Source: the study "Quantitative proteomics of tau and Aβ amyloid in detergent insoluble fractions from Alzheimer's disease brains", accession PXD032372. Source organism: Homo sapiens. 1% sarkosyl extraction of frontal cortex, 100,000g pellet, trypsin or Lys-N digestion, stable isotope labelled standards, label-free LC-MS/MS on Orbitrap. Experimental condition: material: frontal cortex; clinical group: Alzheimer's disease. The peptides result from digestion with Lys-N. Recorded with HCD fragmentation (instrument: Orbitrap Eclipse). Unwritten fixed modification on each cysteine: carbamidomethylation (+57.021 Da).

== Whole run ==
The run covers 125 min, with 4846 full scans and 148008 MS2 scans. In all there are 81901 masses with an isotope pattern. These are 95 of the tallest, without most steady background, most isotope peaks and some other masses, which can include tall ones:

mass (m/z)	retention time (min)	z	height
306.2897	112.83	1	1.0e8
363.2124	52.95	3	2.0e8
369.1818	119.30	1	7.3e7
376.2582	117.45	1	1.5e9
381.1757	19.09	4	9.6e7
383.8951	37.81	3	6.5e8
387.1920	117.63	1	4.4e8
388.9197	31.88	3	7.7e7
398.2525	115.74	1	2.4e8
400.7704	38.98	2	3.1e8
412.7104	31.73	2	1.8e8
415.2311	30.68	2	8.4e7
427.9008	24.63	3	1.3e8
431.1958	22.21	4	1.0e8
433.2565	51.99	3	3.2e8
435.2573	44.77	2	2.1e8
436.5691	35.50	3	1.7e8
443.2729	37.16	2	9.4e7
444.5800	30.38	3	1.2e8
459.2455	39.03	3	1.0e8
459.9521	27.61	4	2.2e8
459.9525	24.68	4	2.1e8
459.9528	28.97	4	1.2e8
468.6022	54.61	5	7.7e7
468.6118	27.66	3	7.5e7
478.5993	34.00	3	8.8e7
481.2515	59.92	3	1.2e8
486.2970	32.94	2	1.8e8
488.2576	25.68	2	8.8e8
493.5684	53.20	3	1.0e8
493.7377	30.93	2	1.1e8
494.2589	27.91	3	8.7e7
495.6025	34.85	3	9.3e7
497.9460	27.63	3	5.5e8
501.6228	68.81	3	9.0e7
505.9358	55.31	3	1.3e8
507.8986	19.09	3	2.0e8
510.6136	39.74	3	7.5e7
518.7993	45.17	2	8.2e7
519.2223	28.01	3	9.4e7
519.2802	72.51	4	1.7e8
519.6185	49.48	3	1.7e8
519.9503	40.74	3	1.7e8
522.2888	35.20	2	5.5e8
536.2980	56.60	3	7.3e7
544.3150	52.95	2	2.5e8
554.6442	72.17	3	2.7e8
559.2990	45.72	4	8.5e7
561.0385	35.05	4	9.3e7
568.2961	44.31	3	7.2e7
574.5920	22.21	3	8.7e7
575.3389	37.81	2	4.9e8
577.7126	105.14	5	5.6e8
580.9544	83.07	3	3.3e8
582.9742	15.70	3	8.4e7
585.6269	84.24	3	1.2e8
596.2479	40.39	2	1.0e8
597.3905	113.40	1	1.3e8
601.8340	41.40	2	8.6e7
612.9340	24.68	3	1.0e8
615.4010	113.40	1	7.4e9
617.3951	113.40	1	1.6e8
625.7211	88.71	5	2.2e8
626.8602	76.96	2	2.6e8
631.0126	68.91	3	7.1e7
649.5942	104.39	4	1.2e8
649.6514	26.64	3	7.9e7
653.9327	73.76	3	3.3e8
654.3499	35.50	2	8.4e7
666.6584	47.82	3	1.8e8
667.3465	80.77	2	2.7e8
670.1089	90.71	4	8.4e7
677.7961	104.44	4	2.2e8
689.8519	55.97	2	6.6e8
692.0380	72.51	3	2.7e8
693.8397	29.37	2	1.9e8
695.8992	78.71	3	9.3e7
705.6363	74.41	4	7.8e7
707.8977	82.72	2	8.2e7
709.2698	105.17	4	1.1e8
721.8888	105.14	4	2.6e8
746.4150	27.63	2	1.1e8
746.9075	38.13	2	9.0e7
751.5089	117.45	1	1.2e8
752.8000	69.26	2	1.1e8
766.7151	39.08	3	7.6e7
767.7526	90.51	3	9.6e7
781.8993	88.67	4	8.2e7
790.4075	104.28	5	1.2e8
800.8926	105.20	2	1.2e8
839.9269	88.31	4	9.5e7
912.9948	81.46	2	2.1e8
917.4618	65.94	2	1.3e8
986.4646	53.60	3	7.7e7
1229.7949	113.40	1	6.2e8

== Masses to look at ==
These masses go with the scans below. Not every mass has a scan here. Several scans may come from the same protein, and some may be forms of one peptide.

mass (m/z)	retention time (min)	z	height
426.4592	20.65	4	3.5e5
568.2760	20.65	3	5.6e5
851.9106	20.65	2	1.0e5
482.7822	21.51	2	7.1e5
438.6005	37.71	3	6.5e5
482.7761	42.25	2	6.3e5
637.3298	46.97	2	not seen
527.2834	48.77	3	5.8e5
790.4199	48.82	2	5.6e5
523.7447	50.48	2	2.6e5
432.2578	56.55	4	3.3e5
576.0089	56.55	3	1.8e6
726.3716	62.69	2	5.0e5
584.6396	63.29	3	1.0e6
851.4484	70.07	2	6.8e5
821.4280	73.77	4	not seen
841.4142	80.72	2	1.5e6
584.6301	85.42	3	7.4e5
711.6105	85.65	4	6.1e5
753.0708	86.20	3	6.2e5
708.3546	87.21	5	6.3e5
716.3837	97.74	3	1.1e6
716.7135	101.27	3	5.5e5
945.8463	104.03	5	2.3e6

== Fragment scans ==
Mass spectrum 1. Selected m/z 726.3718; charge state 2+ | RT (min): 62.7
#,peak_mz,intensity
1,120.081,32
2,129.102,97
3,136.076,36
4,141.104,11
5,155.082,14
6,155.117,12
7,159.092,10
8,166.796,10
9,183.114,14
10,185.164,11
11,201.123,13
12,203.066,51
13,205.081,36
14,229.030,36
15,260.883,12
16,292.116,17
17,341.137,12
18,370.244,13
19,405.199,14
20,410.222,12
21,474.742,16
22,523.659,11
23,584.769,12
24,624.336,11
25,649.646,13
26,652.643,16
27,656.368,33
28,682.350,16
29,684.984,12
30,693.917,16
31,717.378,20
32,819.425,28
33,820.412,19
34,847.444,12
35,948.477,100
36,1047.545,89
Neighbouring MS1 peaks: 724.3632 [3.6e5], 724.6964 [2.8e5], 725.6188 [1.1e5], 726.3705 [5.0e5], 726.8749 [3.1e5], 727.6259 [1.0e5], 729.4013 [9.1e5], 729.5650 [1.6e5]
Marked peaks:
Y immonium 136.076
internal IS-18 183.114
internal IS 201.123
internal SD 203.066
y2 205.081
y3 292.116
b3 370.244
y4 405.199
b7^2+ 410.222
b8^2+ 474.742
b11^2+ 624.336
b6 656.368
b7 819.425
b8 948.477
b9 1047.545
Rank 1: KQISQAYEVLSDA
How sure: high, 99%
Runners-up: none found

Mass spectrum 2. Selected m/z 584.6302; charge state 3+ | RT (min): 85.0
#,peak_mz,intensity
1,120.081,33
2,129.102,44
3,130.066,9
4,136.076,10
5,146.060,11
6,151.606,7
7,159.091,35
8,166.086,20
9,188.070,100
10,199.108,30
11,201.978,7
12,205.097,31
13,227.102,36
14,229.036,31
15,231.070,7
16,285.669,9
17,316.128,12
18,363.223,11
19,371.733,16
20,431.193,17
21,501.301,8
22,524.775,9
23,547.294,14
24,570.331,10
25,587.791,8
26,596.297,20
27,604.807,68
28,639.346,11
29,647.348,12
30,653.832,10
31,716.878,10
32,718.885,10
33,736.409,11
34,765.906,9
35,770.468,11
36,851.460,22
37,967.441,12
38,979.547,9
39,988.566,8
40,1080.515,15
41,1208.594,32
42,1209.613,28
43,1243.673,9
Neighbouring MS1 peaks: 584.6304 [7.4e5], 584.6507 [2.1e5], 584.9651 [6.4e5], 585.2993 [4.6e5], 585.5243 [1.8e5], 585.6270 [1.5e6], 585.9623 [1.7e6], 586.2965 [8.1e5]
Marked peaks:
F immonium 120.081
W immonium 159.091
y1 205.097
y2-18 316.128
y3 431.193
b9^2+ 547.294
b10-17^2+ 596.297
b10^2+ 604.807
b8 979.547
b10 1208.594
Rank 1: KLFRFASENDLPEW
How sure: fairly high, 90%
Runners-up: none found

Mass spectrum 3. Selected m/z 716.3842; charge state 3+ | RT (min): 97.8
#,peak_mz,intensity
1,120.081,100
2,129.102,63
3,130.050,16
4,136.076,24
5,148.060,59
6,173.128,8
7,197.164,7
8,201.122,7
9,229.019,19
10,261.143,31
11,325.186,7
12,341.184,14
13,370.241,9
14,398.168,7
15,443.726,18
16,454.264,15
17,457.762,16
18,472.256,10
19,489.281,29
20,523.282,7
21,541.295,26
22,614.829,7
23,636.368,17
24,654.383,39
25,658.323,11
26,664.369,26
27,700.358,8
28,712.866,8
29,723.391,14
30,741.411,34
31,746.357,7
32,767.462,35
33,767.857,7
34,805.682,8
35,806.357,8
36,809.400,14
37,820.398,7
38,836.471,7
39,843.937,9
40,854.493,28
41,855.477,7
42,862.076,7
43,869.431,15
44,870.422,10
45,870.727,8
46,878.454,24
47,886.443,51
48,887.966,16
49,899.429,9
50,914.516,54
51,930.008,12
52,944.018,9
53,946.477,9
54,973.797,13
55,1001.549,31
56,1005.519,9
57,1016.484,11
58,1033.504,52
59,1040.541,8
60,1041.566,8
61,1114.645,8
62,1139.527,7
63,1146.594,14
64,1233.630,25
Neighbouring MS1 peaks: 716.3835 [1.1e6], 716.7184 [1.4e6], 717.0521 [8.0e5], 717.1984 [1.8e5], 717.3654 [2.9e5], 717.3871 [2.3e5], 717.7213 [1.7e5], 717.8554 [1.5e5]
Marked peaks:
F immonium 120.081
y1-18 130.050
y1 148.060
internal LS-28 173.128
internal LS 201.122
y2 261.143
b3-17 325.186
internal PDK 341.184
internal PENG 398.168
b8^2+ 443.726
internal PDKL 454.264
y8^2+ 457.762
b4-17 472.256
b4 489.281
internal PDKLS 541.295
internal PDKLSL 654.383
internal PENGFL 658.323
b15^2+ 843.937
b8-17 869.431
b16-18^2+ 878.454
b8 886.443
y8 914.516
b17^2+ 944.018
y9 1001.549
a9 1005.519
b9-17 1016.484
b9 1033.504
y10 1114.645
b10 1146.594
b11 1233.630
Rank 1: KVNFPENGFLSPDKLSLLE
How sure: fairly high, 90%
Runners-up: none found

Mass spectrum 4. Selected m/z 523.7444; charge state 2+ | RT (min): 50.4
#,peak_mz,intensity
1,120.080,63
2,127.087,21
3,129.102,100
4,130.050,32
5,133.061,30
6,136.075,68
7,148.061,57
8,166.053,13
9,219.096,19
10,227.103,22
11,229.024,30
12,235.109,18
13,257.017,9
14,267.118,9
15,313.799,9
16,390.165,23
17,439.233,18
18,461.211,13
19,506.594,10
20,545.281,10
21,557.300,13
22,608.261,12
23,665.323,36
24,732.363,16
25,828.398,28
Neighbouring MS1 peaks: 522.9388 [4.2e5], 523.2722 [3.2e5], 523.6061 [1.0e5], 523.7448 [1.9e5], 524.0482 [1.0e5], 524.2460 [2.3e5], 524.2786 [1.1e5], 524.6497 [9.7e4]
Marked peaks:
F immonium 120.080
y1-18 130.050
Y immonium 136.075
y1 148.061
y2 219.096
internal PE 227.103
internal YA 235.109
internal PEY 390.165
b3 439.233
y5 608.261
b5 665.323
b6 828.398
Rank 1: KYFPEYAE
How sure: high, 99%
Runners-up: none found

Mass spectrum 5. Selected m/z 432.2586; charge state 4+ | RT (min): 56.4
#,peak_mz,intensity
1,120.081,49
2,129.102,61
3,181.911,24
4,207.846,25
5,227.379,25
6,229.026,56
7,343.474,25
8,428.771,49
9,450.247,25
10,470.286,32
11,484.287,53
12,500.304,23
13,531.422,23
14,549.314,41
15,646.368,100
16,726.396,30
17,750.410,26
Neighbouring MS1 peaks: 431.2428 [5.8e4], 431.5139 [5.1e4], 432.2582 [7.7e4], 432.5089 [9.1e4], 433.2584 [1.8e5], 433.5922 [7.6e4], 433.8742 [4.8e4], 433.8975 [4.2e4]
Marked peaks:
F immonium 120.081
y3 450.247
b8^2+ 484.287
y4 549.314
y5 646.368
Rank 1: KLAEIRQQIPVFRQ
How sure: fairly high, 90%
Runners-up: none found

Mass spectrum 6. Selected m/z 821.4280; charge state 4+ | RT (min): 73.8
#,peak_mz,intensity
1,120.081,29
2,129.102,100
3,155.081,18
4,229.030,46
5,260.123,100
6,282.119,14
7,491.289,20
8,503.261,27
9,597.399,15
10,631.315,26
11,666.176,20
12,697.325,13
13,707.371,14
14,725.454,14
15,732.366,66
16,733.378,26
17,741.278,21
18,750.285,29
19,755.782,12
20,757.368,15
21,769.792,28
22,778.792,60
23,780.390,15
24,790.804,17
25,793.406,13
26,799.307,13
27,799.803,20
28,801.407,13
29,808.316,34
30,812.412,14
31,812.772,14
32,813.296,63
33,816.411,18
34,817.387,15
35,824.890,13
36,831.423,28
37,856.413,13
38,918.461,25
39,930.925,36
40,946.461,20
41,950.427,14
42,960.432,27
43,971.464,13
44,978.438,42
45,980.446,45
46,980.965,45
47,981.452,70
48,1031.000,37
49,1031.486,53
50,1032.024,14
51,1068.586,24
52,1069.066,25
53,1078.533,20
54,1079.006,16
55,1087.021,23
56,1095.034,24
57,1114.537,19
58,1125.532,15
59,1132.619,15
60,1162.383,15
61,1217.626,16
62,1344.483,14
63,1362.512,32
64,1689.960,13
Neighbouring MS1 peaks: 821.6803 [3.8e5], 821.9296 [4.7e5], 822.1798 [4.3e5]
Marked peaks:
b8^2+ 491.289
y4 503.261
b5 597.399
y5 631.315
b6 725.454
y6 732.366
y7 831.423
y8 918.461
y18^2+ 981.452
y19^2+ 1031.000
b19^2+ 1068.586
y20^2+ 1095.034
b20^2+ 1132.619
b22-18^2+ 1217.626
Rank 1: KLEILQQQLQVANEARDSAQTSVTQAQRE
How sure: fairly high, 90%
Runners-up: none found

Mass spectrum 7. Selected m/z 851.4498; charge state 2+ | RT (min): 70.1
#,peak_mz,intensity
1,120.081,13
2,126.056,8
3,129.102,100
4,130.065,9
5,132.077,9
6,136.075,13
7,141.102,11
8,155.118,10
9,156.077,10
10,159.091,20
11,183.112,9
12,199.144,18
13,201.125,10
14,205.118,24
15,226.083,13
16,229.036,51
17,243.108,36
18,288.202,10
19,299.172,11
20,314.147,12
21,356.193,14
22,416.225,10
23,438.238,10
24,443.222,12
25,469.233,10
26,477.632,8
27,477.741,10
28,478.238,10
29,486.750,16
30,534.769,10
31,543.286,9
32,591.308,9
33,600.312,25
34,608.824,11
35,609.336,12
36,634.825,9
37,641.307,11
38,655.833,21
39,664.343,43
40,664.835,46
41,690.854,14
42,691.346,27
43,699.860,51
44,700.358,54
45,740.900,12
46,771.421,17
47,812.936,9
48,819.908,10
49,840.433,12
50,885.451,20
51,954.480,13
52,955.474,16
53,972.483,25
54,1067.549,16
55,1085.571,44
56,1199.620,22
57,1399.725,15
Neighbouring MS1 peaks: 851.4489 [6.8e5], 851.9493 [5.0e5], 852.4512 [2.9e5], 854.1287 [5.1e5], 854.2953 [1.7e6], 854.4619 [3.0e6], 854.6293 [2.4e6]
Marked peaks:
W immonium 159.091
internal SL-18 183.112
internal VV 199.144
internal SL 201.125
y2 205.118
internal NQ 243.108
internal QAV 299.172
internal NQA 314.147
internal NQL 356.193
b3 416.225
internal QLNS 443.222
b8-18^2+ 477.741
b8-17^2+ 478.238
b8^2+ 486.750
b9-17^2+ 534.769
b9^2+ 543.286
b10-18^2+ 591.308
b10^2+ 600.312
b5-17 641.307
b11-17^2+ 655.833
b11^2+ 664.343
b12-18^2+ 690.854
b12-17^2+ 691.346
b12^2+ 699.860
b12^2+ M+1 700.358
b6 771.421
b7 885.451
b8-18 954.480
b8-17 955.474
b8 972.483
b9-18 1067.549
b9 1085.571
b10 1199.620
Rank 1: KWTNQLNSLNQAVVS
How sure: high, 99%
Runners-up: none found

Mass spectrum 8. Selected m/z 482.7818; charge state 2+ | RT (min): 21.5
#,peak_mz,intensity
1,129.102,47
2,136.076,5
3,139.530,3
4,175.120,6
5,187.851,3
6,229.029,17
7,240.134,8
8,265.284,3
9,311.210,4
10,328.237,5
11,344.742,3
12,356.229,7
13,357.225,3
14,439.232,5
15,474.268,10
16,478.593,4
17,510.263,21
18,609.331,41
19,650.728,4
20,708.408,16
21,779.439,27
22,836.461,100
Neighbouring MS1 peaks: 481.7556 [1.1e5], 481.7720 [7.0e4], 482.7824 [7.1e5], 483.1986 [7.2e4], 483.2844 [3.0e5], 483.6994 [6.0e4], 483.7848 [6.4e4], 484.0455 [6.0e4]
Marked peaks:
Y immonium 136.076
y1 175.120
b3-17 240.134
a4 328.237
b4 356.229
y3 439.232
prec-17^2+ 474.268
y4 510.263
y5 609.331
y6 708.408
y7 779.439
y8 836.461
Rank 1: KGAVVATYR
How sure: high, 99%
Runners-up: none found

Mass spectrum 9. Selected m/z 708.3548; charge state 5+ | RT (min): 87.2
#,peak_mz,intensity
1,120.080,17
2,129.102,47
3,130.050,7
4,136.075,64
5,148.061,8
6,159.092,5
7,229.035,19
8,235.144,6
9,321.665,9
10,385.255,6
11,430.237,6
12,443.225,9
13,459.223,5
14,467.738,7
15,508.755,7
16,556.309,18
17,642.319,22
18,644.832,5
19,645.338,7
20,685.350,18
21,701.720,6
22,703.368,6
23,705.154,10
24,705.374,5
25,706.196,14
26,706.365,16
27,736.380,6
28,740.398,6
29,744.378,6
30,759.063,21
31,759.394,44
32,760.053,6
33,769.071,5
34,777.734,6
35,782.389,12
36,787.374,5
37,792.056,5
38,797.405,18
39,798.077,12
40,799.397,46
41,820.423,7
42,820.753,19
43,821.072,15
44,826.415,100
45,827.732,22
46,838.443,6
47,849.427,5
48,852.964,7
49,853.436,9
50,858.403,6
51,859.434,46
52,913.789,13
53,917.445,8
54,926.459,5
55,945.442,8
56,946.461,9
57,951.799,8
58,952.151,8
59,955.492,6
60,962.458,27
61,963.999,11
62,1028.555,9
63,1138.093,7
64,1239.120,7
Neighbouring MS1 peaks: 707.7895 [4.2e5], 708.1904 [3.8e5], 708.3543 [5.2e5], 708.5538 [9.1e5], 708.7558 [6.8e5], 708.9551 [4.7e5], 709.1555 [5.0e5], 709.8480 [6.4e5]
Marked peaks:
b2-18^2+ 120.080
y1-18 130.050
Y immonium 136.075
y1 148.061
b4 443.225
b5 556.309
b6 685.350
y10^2+ 706.365
y18^3+ 759.063
y18^3+ M+1 759.394
y19^3+ 797.405
b7 799.397
y20^3+ 826.415
y21^3+ 859.434
y22^3+ 913.789
b8-17 945.442
y23^3+ 951.799
y15-17^2+ 955.492
b8 962.458
y15^2+ 963.999
y18^2+ 1138.093
y20^2+ 1239.120
Rank 1: KQGELENYVSDGYKTALTEERRRFCFLVE
How sure: fairly high, 90%
Runners-up: none found

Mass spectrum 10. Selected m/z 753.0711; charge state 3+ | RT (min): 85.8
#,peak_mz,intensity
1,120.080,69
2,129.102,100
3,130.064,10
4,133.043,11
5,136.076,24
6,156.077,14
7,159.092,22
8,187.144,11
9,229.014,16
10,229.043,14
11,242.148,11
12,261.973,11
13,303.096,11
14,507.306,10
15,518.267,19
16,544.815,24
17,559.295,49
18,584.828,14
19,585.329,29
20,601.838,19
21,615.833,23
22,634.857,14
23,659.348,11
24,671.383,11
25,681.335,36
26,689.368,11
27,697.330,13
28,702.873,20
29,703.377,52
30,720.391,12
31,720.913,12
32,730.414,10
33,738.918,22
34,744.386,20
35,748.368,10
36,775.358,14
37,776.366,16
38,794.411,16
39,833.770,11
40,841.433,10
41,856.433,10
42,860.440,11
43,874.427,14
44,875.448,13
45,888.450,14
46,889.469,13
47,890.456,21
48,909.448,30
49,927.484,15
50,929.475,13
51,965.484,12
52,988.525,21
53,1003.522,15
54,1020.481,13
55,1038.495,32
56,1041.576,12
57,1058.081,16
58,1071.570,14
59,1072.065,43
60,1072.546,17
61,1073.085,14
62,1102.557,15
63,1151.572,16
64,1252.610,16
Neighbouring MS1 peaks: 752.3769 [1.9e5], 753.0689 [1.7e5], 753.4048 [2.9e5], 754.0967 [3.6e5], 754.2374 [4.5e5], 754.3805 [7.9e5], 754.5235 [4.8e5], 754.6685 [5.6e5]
Marked peaks:
Y immonium 136.076
y5 518.267
b10-18^2+ 544.815
b11-17^2+ 601.838
y6 681.335
b6-17 689.368
y7 794.411
y8 909.448
b16^2+ 927.484
y9-18 1020.481
y9 1038.495
y10 1151.572
y11 1252.610
Rank 1: KNVVHQLSVTLEDLYNGATR
How sure: fairly high, 90%
Runners-up: none found

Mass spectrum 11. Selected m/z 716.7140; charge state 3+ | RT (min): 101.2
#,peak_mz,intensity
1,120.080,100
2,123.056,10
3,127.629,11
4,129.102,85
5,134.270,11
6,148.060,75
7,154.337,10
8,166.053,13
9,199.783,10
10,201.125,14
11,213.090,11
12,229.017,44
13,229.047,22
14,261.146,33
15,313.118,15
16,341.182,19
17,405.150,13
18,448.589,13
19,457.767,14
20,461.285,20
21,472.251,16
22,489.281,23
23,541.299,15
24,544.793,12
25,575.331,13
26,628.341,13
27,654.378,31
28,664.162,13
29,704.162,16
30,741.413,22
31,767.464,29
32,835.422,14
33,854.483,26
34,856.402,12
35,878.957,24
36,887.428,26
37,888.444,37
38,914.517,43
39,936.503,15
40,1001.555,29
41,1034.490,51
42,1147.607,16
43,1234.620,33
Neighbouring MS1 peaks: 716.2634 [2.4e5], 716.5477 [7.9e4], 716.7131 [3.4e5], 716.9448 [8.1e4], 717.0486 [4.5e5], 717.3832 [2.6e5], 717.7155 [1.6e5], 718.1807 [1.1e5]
Relative to scan 3, this peptide measures about 0.99 Da heavier. Shared peaks include that scan's b4, y1, y2, y8, y8^2+ and y9. Shifted by that mass: scan 3's b8 to 887.428, b9 to 1034.490, b11 to 1234.620.
Marked peaks:
F immonium 120.080
y1 148.060
internal LS 201.125
y2 261.146
internal PDK 341.182
y8^2+ 457.767
a4 461.285
b4-17 472.251
b4 489.281
internal PDKLS 541.299
b15-18^2+ 835.422
b16-18^2+ 878.957
b8 887.428
y8 914.517
y9 1001.555
b9 1034.490
b11 1234.620
Rank 1: KVNFPEN[Deamidated]GFLSPDKLSLLE
How sure: fairly high, 85%
Runners-up: none found

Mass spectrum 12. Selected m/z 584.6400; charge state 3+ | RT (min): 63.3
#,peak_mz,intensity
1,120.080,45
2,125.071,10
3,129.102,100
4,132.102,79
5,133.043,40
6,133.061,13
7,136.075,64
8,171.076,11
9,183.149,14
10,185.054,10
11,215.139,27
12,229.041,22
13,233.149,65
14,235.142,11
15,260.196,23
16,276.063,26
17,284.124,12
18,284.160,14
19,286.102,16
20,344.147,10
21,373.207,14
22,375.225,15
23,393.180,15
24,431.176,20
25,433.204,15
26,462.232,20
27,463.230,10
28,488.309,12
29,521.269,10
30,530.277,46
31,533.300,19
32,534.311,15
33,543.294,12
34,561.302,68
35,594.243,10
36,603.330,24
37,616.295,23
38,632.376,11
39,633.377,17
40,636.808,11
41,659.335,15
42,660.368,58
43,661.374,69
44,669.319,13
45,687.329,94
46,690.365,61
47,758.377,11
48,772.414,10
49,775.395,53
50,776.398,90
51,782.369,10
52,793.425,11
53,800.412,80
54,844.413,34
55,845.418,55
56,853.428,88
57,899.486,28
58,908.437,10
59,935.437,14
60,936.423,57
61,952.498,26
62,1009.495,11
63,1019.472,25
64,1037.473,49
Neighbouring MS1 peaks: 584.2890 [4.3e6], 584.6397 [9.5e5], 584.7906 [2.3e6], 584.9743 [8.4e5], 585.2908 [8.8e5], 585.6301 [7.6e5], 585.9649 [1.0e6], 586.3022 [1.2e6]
Marked peaks:
b3-18^2+ 120.080
y1-18 129.102
Y immonium 136.075
y2 260.196
internal DID 344.147
y3 375.225
internal TEEA 431.176
y4 488.309
y9^2+ 533.300
y5 603.330
b6 616.295
a7 659.335
b7-18 669.319
b7 687.329
y6 690.365
a8 772.414
b8 800.412
y7 853.428
b9 899.486
y8 952.498
Rank 1: KAGTEEAIVYSDIDLK
How sure: high, 99%
Runners-up: none found

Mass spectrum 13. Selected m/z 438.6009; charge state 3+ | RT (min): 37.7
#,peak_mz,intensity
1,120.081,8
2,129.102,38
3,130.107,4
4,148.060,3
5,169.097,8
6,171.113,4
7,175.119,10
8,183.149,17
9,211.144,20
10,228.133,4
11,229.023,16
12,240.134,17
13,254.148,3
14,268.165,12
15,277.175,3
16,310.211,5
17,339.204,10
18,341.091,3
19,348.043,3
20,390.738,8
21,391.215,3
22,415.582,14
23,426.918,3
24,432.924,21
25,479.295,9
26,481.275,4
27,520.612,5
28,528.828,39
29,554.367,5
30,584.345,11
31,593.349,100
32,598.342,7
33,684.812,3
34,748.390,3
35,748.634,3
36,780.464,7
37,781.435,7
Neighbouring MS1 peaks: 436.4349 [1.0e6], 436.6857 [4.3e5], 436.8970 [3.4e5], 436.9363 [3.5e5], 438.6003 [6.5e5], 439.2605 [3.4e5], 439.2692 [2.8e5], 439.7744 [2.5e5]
Marked peaks:
internal VA 171.113
y1 175.119
b2-18 240.134
b3-18 339.204
prec-17^3+ 432.924
y8^2+ 479.295
y9^2+ 528.828
b5 584.345
y10^2+ 593.349
Rank 1: KEVARLETLVR
How sure: high, 99%
Runners-up: none found

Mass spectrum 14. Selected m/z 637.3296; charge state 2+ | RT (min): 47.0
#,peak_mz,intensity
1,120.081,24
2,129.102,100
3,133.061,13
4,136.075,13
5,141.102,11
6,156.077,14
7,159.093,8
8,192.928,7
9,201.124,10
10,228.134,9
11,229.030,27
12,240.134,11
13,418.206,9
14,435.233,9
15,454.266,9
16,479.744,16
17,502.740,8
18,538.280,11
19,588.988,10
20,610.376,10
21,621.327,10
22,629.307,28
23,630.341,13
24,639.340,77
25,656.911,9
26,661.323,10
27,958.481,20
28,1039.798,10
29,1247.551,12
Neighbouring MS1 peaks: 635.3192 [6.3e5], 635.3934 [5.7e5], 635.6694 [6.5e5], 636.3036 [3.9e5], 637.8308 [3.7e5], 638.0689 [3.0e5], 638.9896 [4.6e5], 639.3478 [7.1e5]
Marked peaks: nothing assigned
Rank 1: unassigned

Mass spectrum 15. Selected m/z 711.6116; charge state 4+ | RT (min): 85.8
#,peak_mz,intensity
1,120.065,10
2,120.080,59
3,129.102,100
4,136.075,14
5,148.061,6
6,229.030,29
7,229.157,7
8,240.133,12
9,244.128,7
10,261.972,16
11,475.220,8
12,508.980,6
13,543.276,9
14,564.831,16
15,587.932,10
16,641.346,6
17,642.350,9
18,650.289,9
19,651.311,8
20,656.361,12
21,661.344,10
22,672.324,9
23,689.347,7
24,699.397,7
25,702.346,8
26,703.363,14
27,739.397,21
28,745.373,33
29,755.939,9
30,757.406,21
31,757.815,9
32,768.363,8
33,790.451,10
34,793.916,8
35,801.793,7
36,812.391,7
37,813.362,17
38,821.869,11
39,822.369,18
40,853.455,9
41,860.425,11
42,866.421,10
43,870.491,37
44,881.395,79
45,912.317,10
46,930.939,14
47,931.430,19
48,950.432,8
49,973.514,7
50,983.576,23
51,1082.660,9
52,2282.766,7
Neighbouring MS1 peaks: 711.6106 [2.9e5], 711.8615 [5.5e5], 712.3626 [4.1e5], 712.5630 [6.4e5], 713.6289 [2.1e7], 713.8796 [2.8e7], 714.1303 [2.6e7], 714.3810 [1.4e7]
Marked peaks:
y1 120.065
Y immonium 136.075
b2-18 240.133
b5 543.276
y15^3+ 587.932
y6 650.289
b6 656.361
b7-18 739.397
b7 757.406
y7 813.362
b8-17 853.455
b8 870.491
y15^2+ 881.395
y16^2+ 930.939
y8 950.432
b9 983.576
Rank 1: KEGDLITLLVPEARDGWHYGESEKT
How sure: fairly high, 90%
Runners-up: none found

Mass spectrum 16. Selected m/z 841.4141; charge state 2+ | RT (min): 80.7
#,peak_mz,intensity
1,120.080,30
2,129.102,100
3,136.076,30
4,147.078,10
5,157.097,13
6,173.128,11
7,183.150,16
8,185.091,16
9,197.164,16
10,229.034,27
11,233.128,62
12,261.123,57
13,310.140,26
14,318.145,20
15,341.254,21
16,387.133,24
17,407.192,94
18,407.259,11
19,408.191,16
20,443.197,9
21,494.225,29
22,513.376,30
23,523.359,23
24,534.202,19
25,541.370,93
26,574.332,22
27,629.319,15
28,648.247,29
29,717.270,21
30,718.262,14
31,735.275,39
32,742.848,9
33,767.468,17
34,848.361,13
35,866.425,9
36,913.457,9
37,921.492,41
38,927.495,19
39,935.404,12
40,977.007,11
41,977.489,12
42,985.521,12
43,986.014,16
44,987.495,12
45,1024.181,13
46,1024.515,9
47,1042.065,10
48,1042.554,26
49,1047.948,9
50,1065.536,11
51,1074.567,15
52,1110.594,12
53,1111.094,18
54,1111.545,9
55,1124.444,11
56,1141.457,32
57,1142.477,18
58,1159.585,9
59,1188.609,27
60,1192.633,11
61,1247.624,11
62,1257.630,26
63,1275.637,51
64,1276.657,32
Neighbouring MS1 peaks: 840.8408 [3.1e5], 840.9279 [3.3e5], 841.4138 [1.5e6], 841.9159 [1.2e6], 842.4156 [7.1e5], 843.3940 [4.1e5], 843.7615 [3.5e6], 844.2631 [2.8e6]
Marked peaks:
F immonium 120.080
Y immonium 136.076
y2 147.078
y3 310.140
internal PYG 318.145
b3 341.254
internal PEC 387.133
y4 407.192
y5 494.225
a5 513.376
b5-18 523.359
internal PECF 534.202
b5 541.370
b11-18^2+ 629.319
internal PECFN 648.247
internal PECFNS 735.275
b7 767.468
b8 927.495
b9 1074.567
y10-17 1124.444
y10 1141.457
b10 1188.609
b11-18 1257.630
b11 1275.637
Rank 1: KIVSLPECFNSPYGA
How sure: high, 99%
Runners-up: none found

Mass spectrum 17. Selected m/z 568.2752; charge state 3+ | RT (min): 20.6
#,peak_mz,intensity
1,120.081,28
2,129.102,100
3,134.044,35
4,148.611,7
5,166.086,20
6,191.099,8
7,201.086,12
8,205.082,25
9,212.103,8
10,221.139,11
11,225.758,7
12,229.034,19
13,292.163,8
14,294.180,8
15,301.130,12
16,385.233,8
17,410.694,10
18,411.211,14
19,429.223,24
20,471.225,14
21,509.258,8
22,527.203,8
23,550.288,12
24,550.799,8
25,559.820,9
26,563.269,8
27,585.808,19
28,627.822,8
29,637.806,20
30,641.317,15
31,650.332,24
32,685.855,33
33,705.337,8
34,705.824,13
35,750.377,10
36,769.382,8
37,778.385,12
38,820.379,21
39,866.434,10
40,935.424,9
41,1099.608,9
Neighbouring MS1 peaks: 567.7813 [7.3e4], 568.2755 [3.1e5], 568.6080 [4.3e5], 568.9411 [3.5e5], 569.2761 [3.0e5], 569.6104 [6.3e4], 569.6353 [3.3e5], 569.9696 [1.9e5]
Marked peaks:
F immonium 120.081
y1 166.086
b2 292.163
y2 294.180
y7^2+ 410.694
b3-18 411.211
b3 429.223
y12^3+ 471.225
b4-17 509.258
y11^2+ 637.806
b5 641.317
b12^2+ 705.337
b13^2+ 769.382
y7 820.379
Rank 1: KYHPDKNPNEGEKF
How sure: fairly high, 90%
Runners-up: none found

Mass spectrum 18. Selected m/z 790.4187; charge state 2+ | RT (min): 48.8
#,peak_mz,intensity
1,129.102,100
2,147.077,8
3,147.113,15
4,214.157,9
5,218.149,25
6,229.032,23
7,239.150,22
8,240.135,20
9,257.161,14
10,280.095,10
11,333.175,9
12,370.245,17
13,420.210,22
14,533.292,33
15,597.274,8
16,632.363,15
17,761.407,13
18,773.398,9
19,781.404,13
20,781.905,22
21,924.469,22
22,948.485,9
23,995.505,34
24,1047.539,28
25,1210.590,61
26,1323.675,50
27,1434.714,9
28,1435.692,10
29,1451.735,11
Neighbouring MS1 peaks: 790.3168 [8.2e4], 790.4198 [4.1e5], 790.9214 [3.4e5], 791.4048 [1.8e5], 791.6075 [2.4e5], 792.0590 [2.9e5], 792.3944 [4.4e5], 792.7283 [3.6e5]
Against scan 1, this peptide measures about 128.09 Da heavier. Recurring here: that scan's b3, b8 and b9. Shifted by that mass: that scan's y2 to 333.175 (y3 here), y3 to 420.210 (y4 here), y4 to 533.292 (y5 here).
Marked peaks:
y1-18 129.102
y1 147.113
y2 218.149
b2-18 239.150
b2-17 240.135
b2 257.161
y3 333.175
b3 370.245
y4 420.210
y5 533.292
y6 632.363
y7 761.407
prec-18^2+ 781.404
prec-17^2+ 781.905
y8 924.469
b8 948.485
y9 995.505
b9 1047.539
y11 1210.590
y12 1323.675
y13-17 1434.714
y13 1451.735
Rank 1: KQISQAYEVLSDAK
How sure: high, 99%
Runners-up: none found

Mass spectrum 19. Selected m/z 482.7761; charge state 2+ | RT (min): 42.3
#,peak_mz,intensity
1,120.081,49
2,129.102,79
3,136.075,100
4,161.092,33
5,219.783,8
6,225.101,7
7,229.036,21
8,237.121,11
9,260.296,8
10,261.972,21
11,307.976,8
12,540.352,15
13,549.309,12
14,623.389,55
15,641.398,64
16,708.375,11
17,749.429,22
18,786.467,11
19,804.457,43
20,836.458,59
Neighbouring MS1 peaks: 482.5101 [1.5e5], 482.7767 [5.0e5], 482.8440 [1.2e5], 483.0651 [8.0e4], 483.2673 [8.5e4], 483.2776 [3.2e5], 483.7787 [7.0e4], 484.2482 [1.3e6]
Marked peaks:
Y immonium 136.075
y2 161.092
b6 540.352
b7-18 623.389
b7 641.398
b8 804.457
y9 836.458
Rank 1: KALAGVTYAA
How sure: fairly high, 90%
Runners-up: none found

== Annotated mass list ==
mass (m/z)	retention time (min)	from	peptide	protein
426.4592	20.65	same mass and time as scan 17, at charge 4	KYHPDKNPNEGEKF	DNAJA1
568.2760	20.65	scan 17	KYHPDKNPNEGEKF	DNAJA1
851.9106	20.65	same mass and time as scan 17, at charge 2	KYHPDKNPNEGEKF	DNAJA1
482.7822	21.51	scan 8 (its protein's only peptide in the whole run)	KGAVVATYR	NIT1 (rests on one peptide)
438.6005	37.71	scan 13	KEVARLETLVR	NUMA1
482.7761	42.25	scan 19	KALAGVTYAA	BAIAP2
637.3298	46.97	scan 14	not assigned	-
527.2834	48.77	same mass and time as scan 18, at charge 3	KQISQAYEVLSDAK	DNAJA1
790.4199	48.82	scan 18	KQISQAYEVLSDAK	DNAJA1
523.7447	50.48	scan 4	KYFPEYAE	NIT2
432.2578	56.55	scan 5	KLAEIRQQIPVFRQ	NIT2
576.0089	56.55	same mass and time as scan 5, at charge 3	KLAEIRQQIPVFRQ	NIT2
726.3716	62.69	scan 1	KQISQAYEVLSDA	DNAJA1
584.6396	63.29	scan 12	KAGTEEAIVYSDIDLK	NIT2
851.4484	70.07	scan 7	KWTNQLNSLNQAVVS	COPS2
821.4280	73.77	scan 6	KLEILQQQLQVANEARDSAQTSVTQAQRE	NUMA1
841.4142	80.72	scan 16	KIVSLPECFNSPYGA	NIT2
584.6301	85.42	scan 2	KLFRFASENDLPEW	RANBP1
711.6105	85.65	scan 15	KEGDLITLLVPEARDGWHYGESEKT	BAIAP2
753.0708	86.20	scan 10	KNVVHQLSVTLEDLYNGATR	DNAJA1
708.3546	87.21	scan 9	KQGELENYVSDGYKTALTEERRRFCFLVE	BAIAP2
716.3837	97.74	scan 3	KVNFPENGFLSPDKLSLLE	DNAJA1
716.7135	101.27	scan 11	KVNFPEN[Deamidated]GFLSPDKLSLLE	DNAJA1
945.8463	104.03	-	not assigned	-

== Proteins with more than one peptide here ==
- Scans 1, 3, 10, 11, 17 and 18: 5 peptides of DnaJ homolog subfamily A member 1 (DNAJA1, P31689). These scans cover residues 32-59, 105-124 and 325-343 of its 397 residues.
- Scans 4, 5, 12 and 16: 4 peptides of Omega-amidase NIT2 (NIT2, Q9NQR4). These scans cover residues 37-59 and 234-263 of its 276 residues.
- Scans 6 and 13: 2 peptides of Nuclear mitotic apparatus protein 1 (NUMA1, Q14980). These scans cover residues 616-644 and 914-924 of its 2115 residues.
- Scans 9, 15 and 19: 3 peptides of BAR/IMD domain-containing adapter protein 2 (BAIAP2, Q9UQB8). These scans cover residues 40-49, 171-199 and 397-421 of its 552 residues.